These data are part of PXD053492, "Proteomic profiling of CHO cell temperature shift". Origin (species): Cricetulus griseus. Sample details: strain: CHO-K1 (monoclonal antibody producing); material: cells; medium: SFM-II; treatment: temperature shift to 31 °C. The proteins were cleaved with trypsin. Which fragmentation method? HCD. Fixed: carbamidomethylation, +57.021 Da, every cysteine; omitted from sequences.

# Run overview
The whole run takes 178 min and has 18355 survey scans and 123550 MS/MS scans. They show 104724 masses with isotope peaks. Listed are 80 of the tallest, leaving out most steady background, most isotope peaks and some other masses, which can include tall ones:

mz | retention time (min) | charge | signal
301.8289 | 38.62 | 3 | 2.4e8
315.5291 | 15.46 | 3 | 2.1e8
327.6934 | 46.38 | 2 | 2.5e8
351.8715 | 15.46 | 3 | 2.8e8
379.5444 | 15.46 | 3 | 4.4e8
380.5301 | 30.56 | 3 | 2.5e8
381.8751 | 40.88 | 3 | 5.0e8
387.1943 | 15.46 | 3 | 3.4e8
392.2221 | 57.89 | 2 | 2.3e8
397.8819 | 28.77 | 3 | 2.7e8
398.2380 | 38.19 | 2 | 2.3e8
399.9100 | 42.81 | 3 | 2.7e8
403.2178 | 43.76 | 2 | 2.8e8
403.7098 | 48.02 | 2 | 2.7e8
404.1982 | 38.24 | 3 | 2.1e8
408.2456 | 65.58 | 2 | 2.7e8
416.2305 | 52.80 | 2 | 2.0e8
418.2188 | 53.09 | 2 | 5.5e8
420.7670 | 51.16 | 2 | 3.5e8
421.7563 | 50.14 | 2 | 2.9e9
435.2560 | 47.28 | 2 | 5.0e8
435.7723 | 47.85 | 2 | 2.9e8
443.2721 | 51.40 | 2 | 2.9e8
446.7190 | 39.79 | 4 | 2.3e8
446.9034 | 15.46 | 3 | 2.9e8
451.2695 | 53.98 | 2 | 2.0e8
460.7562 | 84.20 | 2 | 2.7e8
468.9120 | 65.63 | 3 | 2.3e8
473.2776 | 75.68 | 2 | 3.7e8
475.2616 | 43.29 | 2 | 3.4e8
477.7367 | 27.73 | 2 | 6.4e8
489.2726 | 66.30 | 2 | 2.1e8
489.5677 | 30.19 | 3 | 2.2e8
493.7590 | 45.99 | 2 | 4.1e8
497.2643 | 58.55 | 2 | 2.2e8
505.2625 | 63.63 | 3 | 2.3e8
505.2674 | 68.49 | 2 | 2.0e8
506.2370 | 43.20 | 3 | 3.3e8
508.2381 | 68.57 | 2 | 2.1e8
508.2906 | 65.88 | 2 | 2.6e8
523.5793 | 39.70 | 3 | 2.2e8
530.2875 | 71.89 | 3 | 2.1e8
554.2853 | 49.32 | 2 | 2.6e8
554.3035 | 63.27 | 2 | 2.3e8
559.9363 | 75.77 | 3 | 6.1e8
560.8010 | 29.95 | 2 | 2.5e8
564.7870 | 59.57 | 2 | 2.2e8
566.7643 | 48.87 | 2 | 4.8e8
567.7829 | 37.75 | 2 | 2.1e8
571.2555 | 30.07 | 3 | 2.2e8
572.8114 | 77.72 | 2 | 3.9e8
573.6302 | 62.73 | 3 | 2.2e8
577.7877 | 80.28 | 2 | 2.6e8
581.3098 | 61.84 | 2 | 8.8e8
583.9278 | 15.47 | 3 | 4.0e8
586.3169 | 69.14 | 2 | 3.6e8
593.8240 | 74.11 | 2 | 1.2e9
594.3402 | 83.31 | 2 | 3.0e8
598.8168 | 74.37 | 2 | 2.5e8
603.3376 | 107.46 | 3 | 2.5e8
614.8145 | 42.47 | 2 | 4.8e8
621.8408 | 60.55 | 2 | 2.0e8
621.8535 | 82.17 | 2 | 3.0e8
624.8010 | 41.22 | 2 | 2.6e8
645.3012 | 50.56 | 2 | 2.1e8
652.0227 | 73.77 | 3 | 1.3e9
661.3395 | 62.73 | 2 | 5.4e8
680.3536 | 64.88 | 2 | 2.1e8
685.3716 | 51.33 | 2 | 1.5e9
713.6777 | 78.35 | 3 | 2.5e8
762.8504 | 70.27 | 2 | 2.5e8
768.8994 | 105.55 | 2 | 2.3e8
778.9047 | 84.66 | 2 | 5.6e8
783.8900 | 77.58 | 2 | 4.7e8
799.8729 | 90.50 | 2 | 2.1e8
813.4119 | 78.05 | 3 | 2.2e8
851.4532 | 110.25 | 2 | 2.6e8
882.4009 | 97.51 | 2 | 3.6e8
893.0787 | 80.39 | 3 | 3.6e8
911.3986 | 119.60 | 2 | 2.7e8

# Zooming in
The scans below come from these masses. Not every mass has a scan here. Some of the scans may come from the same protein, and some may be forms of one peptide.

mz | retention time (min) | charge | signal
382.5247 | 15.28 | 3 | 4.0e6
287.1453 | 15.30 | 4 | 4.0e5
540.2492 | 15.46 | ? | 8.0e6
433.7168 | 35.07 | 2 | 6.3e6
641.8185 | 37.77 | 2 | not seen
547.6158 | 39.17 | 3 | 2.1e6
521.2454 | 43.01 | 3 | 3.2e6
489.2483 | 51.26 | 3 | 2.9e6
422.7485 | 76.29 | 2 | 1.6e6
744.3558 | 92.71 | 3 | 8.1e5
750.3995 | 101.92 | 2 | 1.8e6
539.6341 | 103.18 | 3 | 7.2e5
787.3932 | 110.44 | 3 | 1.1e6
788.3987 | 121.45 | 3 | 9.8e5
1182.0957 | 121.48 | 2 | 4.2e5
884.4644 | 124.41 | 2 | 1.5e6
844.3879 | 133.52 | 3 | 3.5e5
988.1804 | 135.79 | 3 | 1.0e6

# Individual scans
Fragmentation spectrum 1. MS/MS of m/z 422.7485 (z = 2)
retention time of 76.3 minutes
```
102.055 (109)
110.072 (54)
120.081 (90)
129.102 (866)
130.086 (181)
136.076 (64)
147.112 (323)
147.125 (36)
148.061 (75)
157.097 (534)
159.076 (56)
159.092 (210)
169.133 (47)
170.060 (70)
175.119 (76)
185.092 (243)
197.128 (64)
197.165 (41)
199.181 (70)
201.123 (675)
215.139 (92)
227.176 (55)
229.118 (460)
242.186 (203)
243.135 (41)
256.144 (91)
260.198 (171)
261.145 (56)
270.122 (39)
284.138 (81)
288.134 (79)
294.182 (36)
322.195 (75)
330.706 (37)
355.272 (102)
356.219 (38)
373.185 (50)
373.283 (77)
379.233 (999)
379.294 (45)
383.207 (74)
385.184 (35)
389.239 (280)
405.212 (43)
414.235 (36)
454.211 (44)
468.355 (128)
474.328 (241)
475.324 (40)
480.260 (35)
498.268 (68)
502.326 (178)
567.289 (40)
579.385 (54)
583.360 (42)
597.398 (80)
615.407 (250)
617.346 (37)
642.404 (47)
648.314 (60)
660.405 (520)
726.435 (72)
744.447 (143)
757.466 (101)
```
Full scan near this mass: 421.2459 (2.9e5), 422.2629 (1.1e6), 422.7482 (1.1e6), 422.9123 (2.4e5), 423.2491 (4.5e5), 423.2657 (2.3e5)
Peak labels: y1 at 147.112, y2 at 260.198, y3 at 373.283, y4 at 474.328, y5 at 660.405, y5^2 at 330.706, y6 at 757.466, y6^2 at 379.233, b2 at 185.092, y1-18 at 129.102, y1-17 at 130.086, y2-18 at 242.186, y3-18 at 355.272, y5-18 at 642.404, y5-17^2 at 322.195, b4-18 at 454.211, b5-18 at 567.289, a2 at 157.097, p-17^2 at 414.235, TL-18 internal at 197.128, LL-28 internal at 199.181, TL internal at 215.139, LL internal at 227.176, PW-28 internal at 256.144, WT-18 internal at 270.122, PW internal at 284.138, WT internal at 288.134, PWT internal at 385.184, PWTL internal at 498.268, W immonium at 159.092
Top hit: SPWTLLK (99%)

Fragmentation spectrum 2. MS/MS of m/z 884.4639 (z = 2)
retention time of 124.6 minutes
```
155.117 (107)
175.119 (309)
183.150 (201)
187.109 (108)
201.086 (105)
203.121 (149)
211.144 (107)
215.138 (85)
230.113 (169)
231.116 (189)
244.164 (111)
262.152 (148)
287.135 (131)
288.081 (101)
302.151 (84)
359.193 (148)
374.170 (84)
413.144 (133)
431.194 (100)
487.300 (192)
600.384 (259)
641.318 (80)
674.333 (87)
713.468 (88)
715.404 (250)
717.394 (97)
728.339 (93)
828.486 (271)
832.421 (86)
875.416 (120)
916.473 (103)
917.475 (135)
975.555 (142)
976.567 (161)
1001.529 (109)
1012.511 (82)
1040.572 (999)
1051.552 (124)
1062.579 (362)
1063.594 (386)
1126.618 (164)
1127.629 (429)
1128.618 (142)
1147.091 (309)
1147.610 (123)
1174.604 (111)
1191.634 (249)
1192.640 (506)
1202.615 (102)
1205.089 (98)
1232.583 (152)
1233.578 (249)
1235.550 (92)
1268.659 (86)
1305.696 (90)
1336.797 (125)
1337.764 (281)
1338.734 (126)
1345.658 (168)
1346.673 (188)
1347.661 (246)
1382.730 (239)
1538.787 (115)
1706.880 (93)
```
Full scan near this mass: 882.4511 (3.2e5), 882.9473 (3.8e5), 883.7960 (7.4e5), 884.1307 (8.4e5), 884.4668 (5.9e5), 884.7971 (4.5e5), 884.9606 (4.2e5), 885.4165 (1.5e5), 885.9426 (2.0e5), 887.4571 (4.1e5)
Peak labels: y1 at 175.119, y5 at 487.300, y6 at 600.384, y7 at 713.468, y8 at 828.486, y10 at 1040.572, y13 at 1382.730, b2 at 230.113, b3 at 287.135
Top hit: TQGVDNLPDDIIAALGR (99%)
Probably co-isolated: KTEPATGFIDGDLIESFLDISRPK, charge 3, m/z 883.79; its peaks: y2 at 244.164, b3 at 359.193, b8 at 832.421, y10 at 1191.634, b12 at 1232.583, b13 at 1345.658

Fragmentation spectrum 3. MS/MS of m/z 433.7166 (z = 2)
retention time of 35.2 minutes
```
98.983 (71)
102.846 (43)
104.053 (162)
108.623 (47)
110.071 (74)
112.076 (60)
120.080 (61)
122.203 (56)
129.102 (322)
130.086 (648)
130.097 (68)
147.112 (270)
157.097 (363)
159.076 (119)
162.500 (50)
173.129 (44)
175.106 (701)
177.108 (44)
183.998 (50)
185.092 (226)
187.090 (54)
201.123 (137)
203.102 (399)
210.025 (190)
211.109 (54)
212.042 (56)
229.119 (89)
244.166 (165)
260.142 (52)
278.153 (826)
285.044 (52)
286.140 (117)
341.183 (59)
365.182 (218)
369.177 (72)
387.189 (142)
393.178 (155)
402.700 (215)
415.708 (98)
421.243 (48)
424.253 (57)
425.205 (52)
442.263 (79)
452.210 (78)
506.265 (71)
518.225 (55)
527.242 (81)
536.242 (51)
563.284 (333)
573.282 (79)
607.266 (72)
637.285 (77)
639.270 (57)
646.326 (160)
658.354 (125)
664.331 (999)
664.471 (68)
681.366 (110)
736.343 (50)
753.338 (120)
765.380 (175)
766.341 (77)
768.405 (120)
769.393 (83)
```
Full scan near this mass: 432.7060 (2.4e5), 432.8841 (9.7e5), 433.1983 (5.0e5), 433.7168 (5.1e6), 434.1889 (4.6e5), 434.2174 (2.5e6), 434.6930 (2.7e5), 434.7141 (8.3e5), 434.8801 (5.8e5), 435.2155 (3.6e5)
Peak labels: y1 at 147.112, y2 at 278.153, y3 at 393.178, y4 at 506.265, y5 at 563.284, y6 at 664.331, y7 at 765.380, b2 at 203.102, y1-18 at 129.102, y1-17 at 130.086, y2-18 at 260.142, y6-18 at 646.326, b2-18 at 185.092, b3-18 at 286.140, a2 at 175.106, p-17^2 at 425.205, TG internal at 159.076, LD-28 internal at 201.123, LD internal at 229.119, TGLD internal at 387.189, M immonium at 104.053
Top hit: TTTGLDMK (99%)

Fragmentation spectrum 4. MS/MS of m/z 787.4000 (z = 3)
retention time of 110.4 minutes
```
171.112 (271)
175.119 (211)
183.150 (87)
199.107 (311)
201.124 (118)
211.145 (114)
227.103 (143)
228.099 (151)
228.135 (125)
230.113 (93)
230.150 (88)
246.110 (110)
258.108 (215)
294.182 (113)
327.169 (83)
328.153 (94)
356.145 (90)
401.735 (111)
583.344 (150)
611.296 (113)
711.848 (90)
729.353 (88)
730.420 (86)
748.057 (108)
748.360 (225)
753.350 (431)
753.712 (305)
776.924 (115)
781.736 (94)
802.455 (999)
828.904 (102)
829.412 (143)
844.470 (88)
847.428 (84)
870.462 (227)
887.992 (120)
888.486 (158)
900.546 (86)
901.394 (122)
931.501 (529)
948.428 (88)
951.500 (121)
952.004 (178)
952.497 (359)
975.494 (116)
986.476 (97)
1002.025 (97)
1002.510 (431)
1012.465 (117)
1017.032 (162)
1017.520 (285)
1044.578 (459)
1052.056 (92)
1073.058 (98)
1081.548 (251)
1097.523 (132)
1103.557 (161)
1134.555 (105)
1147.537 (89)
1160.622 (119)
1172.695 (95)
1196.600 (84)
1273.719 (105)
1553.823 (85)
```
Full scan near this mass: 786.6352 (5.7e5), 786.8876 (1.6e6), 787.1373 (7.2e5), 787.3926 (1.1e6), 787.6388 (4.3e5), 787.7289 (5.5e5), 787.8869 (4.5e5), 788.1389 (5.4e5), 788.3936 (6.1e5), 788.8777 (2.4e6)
Peak labels: y1 at 175.119, y7 at 802.455, y7^2 at 401.735, y8 at 931.501, y9 at 1044.578, y10 at 1172.695, y11 at 1273.719, y12^2 at 730.420, y14^2 at 844.470, y15^2 at 887.992, y16^2 at 952.497, y17^2 at 1017.032, y18^2 at 1081.548, b2 at 199.107, b3 at 328.153, b8 at 901.394, a2 at 171.112, p-17^3 at 781.736, SI internal at 201.124, PE internal at 227.103, TK internal at 230.150, PEE internal at 356.145, y15^2 isotope at 888.486
Top hit: TPEEESIDWTKIEPGVNFLR (90%)

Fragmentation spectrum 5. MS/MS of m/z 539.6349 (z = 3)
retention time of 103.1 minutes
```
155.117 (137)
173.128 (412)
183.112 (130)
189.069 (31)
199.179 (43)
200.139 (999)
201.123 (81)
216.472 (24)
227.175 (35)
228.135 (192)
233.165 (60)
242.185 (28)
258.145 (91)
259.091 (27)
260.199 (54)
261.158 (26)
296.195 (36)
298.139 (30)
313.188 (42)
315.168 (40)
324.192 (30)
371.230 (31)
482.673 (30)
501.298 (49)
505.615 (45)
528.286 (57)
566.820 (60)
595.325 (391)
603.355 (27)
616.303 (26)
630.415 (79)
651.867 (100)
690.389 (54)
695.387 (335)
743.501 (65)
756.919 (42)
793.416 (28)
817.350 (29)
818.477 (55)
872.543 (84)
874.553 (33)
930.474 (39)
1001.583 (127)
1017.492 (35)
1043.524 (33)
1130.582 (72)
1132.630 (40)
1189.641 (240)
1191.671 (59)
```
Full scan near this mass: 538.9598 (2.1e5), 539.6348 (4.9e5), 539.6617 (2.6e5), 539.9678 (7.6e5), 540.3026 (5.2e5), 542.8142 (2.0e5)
Peak labels: y2 at 260.199, y5 at 630.415, y6 at 743.501, y7 at 872.543, y8 at 1001.583, y8^2 at 501.298, y9 at 1132.630, y9^2 at 566.820, y10 at 1189.641, y10^2 at 595.325, y11^2 at 651.867, y12^2 at 695.387, b2 at 228.135, b3 at 315.168, b6 at 616.303, y2-18 at 242.185, b3-17 at 298.139, a2 at 200.139, IS-28 internal at 173.128, IS-18 internal at 183.112, GM internal at 189.069, IL-28 internal at 199.179, IS internal at 201.123, IL internal at 227.175, KE internal at 258.145, EE internal at 259.091, EIK internal at 371.230
Top hit: NISIGMEEIKEILK (99%)

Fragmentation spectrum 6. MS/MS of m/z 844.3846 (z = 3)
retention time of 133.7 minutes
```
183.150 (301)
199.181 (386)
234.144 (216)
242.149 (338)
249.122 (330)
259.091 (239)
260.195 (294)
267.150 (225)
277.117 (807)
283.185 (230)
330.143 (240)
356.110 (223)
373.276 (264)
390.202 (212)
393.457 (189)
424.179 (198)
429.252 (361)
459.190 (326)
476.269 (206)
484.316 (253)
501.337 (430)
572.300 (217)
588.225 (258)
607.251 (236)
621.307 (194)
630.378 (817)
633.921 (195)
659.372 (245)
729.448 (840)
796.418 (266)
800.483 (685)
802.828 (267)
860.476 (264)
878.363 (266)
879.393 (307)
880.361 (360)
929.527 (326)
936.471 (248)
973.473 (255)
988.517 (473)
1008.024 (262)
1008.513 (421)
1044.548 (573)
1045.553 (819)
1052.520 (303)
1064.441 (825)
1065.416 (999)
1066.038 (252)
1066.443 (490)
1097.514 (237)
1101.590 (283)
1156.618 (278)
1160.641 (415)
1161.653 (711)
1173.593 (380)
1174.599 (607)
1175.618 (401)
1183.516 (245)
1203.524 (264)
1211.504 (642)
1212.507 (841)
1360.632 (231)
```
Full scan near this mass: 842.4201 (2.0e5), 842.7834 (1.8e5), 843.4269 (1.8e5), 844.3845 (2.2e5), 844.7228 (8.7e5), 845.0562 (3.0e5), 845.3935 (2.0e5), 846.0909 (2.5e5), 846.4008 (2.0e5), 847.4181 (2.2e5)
Peak labels: y2 at 260.195, y3 at 373.276, y4 at 501.337, y5 at 630.378, y6 at 729.448, y7 at 800.483, y8 at 929.527, y9 at 1044.548, y10 at 1173.593, b7 at 878.363, b10 at 1211.504, y4-17 at 484.316, b10 isotope at 1212.507
Top hit: FDSDHYLADFFEDEAVEQILK (99%)

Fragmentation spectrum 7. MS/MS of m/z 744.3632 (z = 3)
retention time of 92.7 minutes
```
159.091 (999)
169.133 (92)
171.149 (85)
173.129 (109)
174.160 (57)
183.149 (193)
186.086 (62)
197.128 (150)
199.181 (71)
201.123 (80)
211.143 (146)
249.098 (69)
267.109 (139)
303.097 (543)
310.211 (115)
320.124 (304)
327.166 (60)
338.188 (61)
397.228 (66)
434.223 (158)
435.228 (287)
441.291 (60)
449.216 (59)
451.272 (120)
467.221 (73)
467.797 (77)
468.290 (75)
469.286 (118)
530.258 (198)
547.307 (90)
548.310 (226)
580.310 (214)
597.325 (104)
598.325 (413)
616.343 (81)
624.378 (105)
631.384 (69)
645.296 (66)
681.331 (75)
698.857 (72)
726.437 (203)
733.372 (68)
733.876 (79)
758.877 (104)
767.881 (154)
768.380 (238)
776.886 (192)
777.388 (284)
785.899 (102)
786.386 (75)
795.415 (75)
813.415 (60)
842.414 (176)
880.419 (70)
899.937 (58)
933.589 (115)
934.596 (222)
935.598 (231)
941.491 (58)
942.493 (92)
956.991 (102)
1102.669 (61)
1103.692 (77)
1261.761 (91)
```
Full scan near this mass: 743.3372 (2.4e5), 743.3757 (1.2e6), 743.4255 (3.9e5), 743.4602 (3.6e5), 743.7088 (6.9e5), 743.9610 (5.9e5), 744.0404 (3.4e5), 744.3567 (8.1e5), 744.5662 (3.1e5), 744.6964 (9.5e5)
Peak labels: y2 at 320.124, y4 at 530.258, b2 at 267.109, b4 at 467.221, b5 at 580.310, b13^2 at 698.857, b15^2 at 785.899, b17^2 at 899.937, b2-18 at 249.098, b4-18 at 449.216, b14-18^2 at 733.372, b14-17^2 at 733.876, b15-18^2 at 776.886, b15-17^2 at 777.388, b16-18^2 at 842.414, W immonium at 159.091
Top hit: EHSLIKPYQGVGSSSMPLWD (90%)

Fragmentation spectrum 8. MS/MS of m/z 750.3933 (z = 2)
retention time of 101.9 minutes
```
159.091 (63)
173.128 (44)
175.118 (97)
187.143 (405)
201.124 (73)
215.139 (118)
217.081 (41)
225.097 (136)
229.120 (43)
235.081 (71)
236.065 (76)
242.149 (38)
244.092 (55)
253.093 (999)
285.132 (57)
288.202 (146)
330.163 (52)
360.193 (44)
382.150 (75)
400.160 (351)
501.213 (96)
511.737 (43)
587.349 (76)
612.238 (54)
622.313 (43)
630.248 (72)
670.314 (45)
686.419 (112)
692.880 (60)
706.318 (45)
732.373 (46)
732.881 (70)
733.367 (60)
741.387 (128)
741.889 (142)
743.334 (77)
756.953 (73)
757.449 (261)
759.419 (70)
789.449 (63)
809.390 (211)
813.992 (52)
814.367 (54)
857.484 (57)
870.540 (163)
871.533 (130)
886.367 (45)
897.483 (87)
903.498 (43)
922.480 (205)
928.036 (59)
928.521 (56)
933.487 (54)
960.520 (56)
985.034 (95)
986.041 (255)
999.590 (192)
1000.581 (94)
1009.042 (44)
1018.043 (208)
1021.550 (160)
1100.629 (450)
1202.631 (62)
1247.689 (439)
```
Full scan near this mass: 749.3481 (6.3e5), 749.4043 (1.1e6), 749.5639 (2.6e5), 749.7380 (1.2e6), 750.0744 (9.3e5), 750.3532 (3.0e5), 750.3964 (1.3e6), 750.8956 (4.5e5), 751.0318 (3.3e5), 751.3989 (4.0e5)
Peak labels: y1 at 175.118, y2 at 288.202, y5 at 587.349, y6 at 686.419, y7 at 757.449, y8 at 870.540, y9 at 999.590, y10 at 1100.629, y11 at 1247.689, y12^2 at 692.880, b2 at 253.093, b3 at 400.160, b4 at 501.213, b5 at 630.248, b6 at 743.334, b7 at 814.367, b2-18 at 235.081, b3-18 at 382.150, b5-18 at 612.238, a2 at 225.097, p-18^2 at 741.387, p-17^2 at 741.889, VE-28 internal at 201.124, VE internal at 229.120, HF internal at 285.132
Top hit: DHFTELAVEAVLR (99%)

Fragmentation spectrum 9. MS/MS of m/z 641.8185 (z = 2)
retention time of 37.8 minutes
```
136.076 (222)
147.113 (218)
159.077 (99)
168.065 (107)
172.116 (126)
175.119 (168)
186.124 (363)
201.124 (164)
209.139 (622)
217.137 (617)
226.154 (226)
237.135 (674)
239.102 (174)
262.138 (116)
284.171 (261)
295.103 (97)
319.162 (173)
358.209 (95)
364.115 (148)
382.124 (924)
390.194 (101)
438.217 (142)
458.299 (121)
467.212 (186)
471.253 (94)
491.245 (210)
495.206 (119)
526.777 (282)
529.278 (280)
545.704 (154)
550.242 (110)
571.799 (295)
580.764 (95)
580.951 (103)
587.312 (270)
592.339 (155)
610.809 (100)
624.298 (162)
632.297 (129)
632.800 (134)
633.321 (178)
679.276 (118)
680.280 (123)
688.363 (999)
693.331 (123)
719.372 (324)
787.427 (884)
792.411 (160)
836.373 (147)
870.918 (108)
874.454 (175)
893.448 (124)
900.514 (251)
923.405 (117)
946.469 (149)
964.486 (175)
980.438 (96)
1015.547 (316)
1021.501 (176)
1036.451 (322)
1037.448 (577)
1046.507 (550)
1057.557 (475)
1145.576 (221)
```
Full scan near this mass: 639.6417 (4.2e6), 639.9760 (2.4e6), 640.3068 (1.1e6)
Peak labels: y2 at 262.138, y3 at 319.162, y4 at 390.194, y5 at 491.245, y9 at 874.454, y11 at 1046.507, y12 at 1145.576, b2 at 237.135, b7 at 693.331, b8 at 792.411, b9 at 893.448, b10 at 964.486, b11 at 1021.501, b9-18^2 at 438.217, b10-18 at 946.469, a2 at 209.139, p-17^2 at 633.321, TAGK internal at 358.209
Top hit: HVGDLGNVTAGKD (99%)

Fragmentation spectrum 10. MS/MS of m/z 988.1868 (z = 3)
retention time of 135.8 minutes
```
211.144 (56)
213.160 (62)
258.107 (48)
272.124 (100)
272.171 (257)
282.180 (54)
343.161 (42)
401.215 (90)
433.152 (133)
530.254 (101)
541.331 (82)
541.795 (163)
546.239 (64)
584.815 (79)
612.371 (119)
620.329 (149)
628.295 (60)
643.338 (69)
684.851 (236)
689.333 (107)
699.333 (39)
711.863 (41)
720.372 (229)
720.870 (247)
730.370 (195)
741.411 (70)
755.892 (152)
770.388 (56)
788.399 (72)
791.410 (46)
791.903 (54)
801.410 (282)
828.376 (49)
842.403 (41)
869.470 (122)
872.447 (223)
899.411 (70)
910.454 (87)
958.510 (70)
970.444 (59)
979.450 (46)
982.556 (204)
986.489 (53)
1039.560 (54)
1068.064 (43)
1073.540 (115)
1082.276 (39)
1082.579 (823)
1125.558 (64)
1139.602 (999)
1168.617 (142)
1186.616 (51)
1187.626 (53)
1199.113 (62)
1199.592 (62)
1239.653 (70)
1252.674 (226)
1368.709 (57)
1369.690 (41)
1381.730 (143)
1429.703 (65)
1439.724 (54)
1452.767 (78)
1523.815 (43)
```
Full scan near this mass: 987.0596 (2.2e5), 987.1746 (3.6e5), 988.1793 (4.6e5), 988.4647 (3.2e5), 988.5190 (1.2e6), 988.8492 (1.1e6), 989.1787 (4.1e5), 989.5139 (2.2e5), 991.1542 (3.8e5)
Peak labels: y2 at 272.171, y3 at 401.215, y4 at 530.254, y5 at 643.338, y6 at 730.370, y7 at 801.410, y8 at 872.447, y10 at 1082.579, y10^2 at 541.795, y11 at 1139.602, y12 at 1252.674, y13 at 1381.730, y14 at 1452.767, y15 at 1523.815, b2 at 213.160, b5 at 541.331, b6 at 612.371, b7 at 741.411, b8 at 869.470, b9 at 982.556, b11 at 1168.617, b12 at 1239.653, b13 at 1368.709, b14 at 1439.724, b3-18 at 282.180, PL internal at 211.144, EQ internal at 258.107, AEA internal at 272.124, AEAA internal at 343.161
Top hit: VLSQLAEQLGEAEAAAELGPLAASLEEPR (90%)

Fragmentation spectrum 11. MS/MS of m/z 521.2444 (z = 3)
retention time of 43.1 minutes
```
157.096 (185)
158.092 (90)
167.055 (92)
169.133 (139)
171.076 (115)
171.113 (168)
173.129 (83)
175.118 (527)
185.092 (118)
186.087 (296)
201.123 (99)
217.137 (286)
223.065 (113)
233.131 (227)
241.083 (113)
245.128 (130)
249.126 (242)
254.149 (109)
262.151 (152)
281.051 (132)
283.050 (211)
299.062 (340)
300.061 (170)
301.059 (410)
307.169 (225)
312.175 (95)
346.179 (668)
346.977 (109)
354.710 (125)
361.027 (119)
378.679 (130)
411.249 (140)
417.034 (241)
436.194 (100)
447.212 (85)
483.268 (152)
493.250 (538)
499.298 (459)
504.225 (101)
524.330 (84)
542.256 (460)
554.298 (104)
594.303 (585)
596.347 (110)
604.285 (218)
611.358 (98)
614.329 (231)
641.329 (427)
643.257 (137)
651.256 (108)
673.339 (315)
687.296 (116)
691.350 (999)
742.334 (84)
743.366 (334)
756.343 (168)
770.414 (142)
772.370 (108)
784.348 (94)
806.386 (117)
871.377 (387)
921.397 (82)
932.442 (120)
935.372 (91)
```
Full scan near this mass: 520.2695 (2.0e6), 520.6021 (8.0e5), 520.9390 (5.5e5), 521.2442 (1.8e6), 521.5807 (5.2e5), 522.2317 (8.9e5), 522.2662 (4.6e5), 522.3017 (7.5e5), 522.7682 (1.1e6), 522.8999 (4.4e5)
Peak labels: y1 at 175.118, y4 at 493.250, y5 at 594.303, y6 at 691.350, y6^2 at 346.179, y7 at 806.386, y8 at 921.397, b2 at 185.092, b3^2 at 157.096, b5 at 542.256, b6 at 641.329, b7 at 756.343, b7^2 at 378.679, b8 at 871.377, b8^2 at 436.194, y1-17 at 158.092, y6-18 at 673.339
Top hit: SPKDNVDDPTGNFR (99%)

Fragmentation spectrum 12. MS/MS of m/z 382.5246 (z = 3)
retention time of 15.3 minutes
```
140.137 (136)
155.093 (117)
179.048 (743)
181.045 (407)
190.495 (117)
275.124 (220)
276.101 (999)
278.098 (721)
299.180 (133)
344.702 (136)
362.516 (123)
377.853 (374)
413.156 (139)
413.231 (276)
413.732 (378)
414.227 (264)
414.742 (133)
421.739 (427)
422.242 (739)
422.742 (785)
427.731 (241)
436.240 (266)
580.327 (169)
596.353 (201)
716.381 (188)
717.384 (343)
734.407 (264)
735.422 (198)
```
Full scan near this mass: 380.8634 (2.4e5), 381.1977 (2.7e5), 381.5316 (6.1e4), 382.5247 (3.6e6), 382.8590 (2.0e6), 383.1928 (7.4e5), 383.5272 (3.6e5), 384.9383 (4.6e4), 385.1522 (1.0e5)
Peak labels: y1 at 179.048, y2 at 276.101, y3 at 413.156, b5 at 596.353, b6-17 at 716.381
Top hit: KRVPDHHPC (99%)

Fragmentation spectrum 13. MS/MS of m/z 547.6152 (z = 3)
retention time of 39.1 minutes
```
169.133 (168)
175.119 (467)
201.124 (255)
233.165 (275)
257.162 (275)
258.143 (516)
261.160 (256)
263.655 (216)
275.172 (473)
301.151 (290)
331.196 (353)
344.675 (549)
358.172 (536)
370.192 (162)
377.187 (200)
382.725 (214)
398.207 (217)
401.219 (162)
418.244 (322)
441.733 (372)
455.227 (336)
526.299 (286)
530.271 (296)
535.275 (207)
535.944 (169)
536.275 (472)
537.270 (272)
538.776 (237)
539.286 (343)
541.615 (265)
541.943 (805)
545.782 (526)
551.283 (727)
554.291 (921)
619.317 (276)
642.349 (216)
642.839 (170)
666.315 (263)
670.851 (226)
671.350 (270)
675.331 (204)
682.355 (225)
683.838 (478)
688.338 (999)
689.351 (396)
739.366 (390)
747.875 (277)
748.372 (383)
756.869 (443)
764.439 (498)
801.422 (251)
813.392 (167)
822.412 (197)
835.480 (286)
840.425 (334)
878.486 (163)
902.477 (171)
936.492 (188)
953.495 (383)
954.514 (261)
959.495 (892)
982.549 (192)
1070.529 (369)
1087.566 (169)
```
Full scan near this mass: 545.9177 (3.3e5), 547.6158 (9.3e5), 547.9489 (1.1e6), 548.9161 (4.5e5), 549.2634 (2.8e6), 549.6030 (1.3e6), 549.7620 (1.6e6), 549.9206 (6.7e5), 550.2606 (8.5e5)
Peak labels: y2 at 275.172, y4 at 551.283, y5 at 688.338, y5^2 at 344.675, y6 at 801.422, y6^2 at 401.219, y7 at 902.477, y8 at 959.495, y9 at 1087.566, y11^2 at 642.349, y12^2 at 670.851, y14^2 at 756.869, b3 at 301.151, b4 at 358.172, b5 at 455.227, b6 at 554.291, b7 at 682.355, b8 at 739.366, b8^2 at 370.192, b9 at 840.425, b10 at 953.495, b11^2 at 545.782, b12^2 at 619.317, b13^2 at 683.838, b14^2 at 747.875, y2-18 at 257.162, y2-17 at 258.143, y9-17 at 1070.529, y9-18^2 at 535.275, y14-17^2 at 748.372, b6-18 at 536.275, b6-17 at 537.270, b9-18 at 822.412, b10-17 at 936.492, b13-17^2 at 675.331, a6 at 526.299, p-18^3 at 541.615, p-17^3 at 541.943, y12^2 isotope at 671.350
Top hit: KGDGPVQGTIHFEQK (99%)

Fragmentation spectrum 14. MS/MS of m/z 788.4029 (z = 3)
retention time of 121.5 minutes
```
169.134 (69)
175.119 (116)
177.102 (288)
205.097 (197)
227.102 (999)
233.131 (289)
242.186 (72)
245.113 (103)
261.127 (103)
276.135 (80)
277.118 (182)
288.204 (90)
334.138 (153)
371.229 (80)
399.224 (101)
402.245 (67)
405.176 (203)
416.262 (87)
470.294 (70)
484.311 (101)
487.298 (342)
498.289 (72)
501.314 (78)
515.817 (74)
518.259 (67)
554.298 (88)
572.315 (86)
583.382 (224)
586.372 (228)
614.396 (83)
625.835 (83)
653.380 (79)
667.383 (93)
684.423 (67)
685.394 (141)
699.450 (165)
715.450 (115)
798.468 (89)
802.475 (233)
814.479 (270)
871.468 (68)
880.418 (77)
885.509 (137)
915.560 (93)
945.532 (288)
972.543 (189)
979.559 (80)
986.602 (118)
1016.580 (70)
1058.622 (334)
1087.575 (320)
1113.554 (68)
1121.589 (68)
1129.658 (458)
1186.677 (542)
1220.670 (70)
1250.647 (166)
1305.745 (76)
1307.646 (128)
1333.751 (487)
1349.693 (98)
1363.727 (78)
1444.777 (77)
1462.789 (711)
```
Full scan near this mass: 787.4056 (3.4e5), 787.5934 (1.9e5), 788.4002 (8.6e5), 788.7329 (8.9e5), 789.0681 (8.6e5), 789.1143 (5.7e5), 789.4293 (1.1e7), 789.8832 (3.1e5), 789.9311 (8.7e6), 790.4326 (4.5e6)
Peak labels: y1 at 175.119, y2 at 288.204, y3 at 416.262, y4 at 487.298, y5 at 586.372, y6 at 699.450, y7 at 814.479, y8 at 885.509, y9 at 972.543, y10 at 1087.575, y11 at 1250.647, y12 at 1307.646, b2 at 261.127, b5 at 572.315, b6 at 685.394, b8 at 871.468, b11 at 1113.554, y7-17^2 at 399.224, b5-18 at 554.298, b6-18 at 667.383, a2 at 233.131
Top hit: M(+15.99)LPTIIADNAGYDSADLVAQLR (99%)
Probably co-isolated: KPLVIIAEDVDGEALSTLVLNR, charge 3, m/z 789.12; its peaks: y3 at 402.245, y4 at 501.314, y5 at 614.396, y6 at 715.450, y7 at 802.475, y8 at 915.560, y9 at 986.602

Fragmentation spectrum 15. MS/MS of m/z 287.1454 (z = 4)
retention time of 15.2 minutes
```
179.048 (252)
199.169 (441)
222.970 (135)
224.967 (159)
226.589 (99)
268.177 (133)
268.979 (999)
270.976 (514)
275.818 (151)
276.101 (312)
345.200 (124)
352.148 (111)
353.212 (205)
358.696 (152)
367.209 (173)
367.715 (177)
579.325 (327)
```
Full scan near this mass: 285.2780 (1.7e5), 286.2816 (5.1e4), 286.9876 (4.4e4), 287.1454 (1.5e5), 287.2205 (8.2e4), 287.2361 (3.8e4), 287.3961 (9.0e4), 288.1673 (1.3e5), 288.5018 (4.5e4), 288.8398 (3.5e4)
Peak labels: y1 at 179.048, y2 at 276.101, b6^2 at 367.209, b2-17 at 268.177, b5-17 at 579.325, b6-17^2 at 358.696
Top hit: KRVPDHHPC (90%)

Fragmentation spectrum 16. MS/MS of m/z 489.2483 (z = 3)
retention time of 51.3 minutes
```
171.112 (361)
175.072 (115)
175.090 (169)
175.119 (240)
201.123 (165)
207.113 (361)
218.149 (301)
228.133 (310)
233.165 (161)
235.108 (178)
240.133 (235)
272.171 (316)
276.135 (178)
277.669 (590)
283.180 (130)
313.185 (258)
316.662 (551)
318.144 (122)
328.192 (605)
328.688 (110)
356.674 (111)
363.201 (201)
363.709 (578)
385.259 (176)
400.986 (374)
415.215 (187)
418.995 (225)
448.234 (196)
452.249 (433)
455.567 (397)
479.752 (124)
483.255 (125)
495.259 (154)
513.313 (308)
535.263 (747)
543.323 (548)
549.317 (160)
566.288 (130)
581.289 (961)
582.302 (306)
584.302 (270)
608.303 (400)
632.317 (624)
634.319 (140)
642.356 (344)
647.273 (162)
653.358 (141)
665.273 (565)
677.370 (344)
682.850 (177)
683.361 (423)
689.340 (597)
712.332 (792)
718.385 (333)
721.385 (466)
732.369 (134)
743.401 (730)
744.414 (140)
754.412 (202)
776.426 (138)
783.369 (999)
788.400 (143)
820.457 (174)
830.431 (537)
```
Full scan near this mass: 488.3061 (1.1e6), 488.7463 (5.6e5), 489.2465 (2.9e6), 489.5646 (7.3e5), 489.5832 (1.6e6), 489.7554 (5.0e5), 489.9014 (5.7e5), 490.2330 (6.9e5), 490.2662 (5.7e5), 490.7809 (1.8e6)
Peak labels: y2 at 218.149, y4 at 452.249, y5 at 581.289, y6 at 712.332, y6^2 at 356.674, y7 at 783.369, y12^2 at 634.319, y13^2 at 682.850, y13^3 at 455.567, b6 at 584.302, b8 at 754.412, y2-17 at 201.123, b5-18 at 495.259, b6-18 at 566.288, a2 at 171.112, a3 at 228.133, PGKEA internal at 483.255
Top hit: TPGKEAVAMESFAK (99%)
Probably co-isolated: FSTEQLPR, charge 2, m/z 489.25; its peaks: y1 at 175.119, b2 at 235.108, y2 at 272.171, y4 at 513.313, y5 at 642.356, y6 at 743.401, y7 at 830.431

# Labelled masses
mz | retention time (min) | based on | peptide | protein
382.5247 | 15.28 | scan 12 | KRVPDHHPC | Cct2
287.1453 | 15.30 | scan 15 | KRVPDHHPC | Cct2
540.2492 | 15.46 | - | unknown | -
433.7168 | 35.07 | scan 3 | TTTGLDMK | Cct2
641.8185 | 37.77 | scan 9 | HVGDLGNVTAGKD | Sod1
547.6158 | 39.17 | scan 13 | KGDGPVQGTIHFEQK | Sod1
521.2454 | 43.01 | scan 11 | SPKDNVDDPTGNFR | Lman2
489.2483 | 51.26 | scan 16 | TPGKEAVAMESFAK | Cct2
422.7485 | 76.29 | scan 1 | SPWTLLK | Mlkl
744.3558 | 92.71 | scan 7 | EHSLIKPYQGVGSSSMPLWD | Lman2
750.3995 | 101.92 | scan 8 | DHFTELAVEAVLR | Cct2
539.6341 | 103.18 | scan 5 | NISIGMEEIKEILK | Mlkl
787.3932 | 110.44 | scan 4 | TPEEESIDWTKIEPGVNFLR | Lman2
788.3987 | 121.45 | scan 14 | M(+15.99)LPTIIADNAGYDSADLVAQLR | Cct2
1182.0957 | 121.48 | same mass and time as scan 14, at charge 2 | M(+15.99)LPTIIADNAGYDSADLVAQLR | Cct2
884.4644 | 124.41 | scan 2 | TQGVDNLPDDIIAALGR | Mlkl
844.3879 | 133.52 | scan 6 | FDSDHYLADFFEDEAVEQILK | Shq1
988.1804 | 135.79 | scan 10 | VLSQLAEQLGEAEAAAELGPLAASLEEPR | Mogs

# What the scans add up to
- Scans 1, 2 and 5: 3 peptides of Mixed lineage kinase domain-like (Mlkl, G3I373). These scans cover residues 47-63, 154-167 and 193-199 of its 484 residues.
- Scans 3, 8, 12, 14, 15 and 16: 5 peptides of T-complex protein 1 subunit beta (Cct2, G3HZ42). These scans cover residues 177-189, 428-441, 445-466, 474-481 and 527-535 of its 535 residues.
- Scans 4, 7 and 11: 3 peptides of Lectin, mannose-binding 2 (Lman2, G3H177). These scans cover residues 57-76 and 281-314 of its 356 residues.
- Scans 9 and 13: 2 peptides of Superoxide dismutase [Cu-Zn] (Sod1, A0A8C2MAH9). These scans cover residues 10-24 and 81-93 of its 154 residues.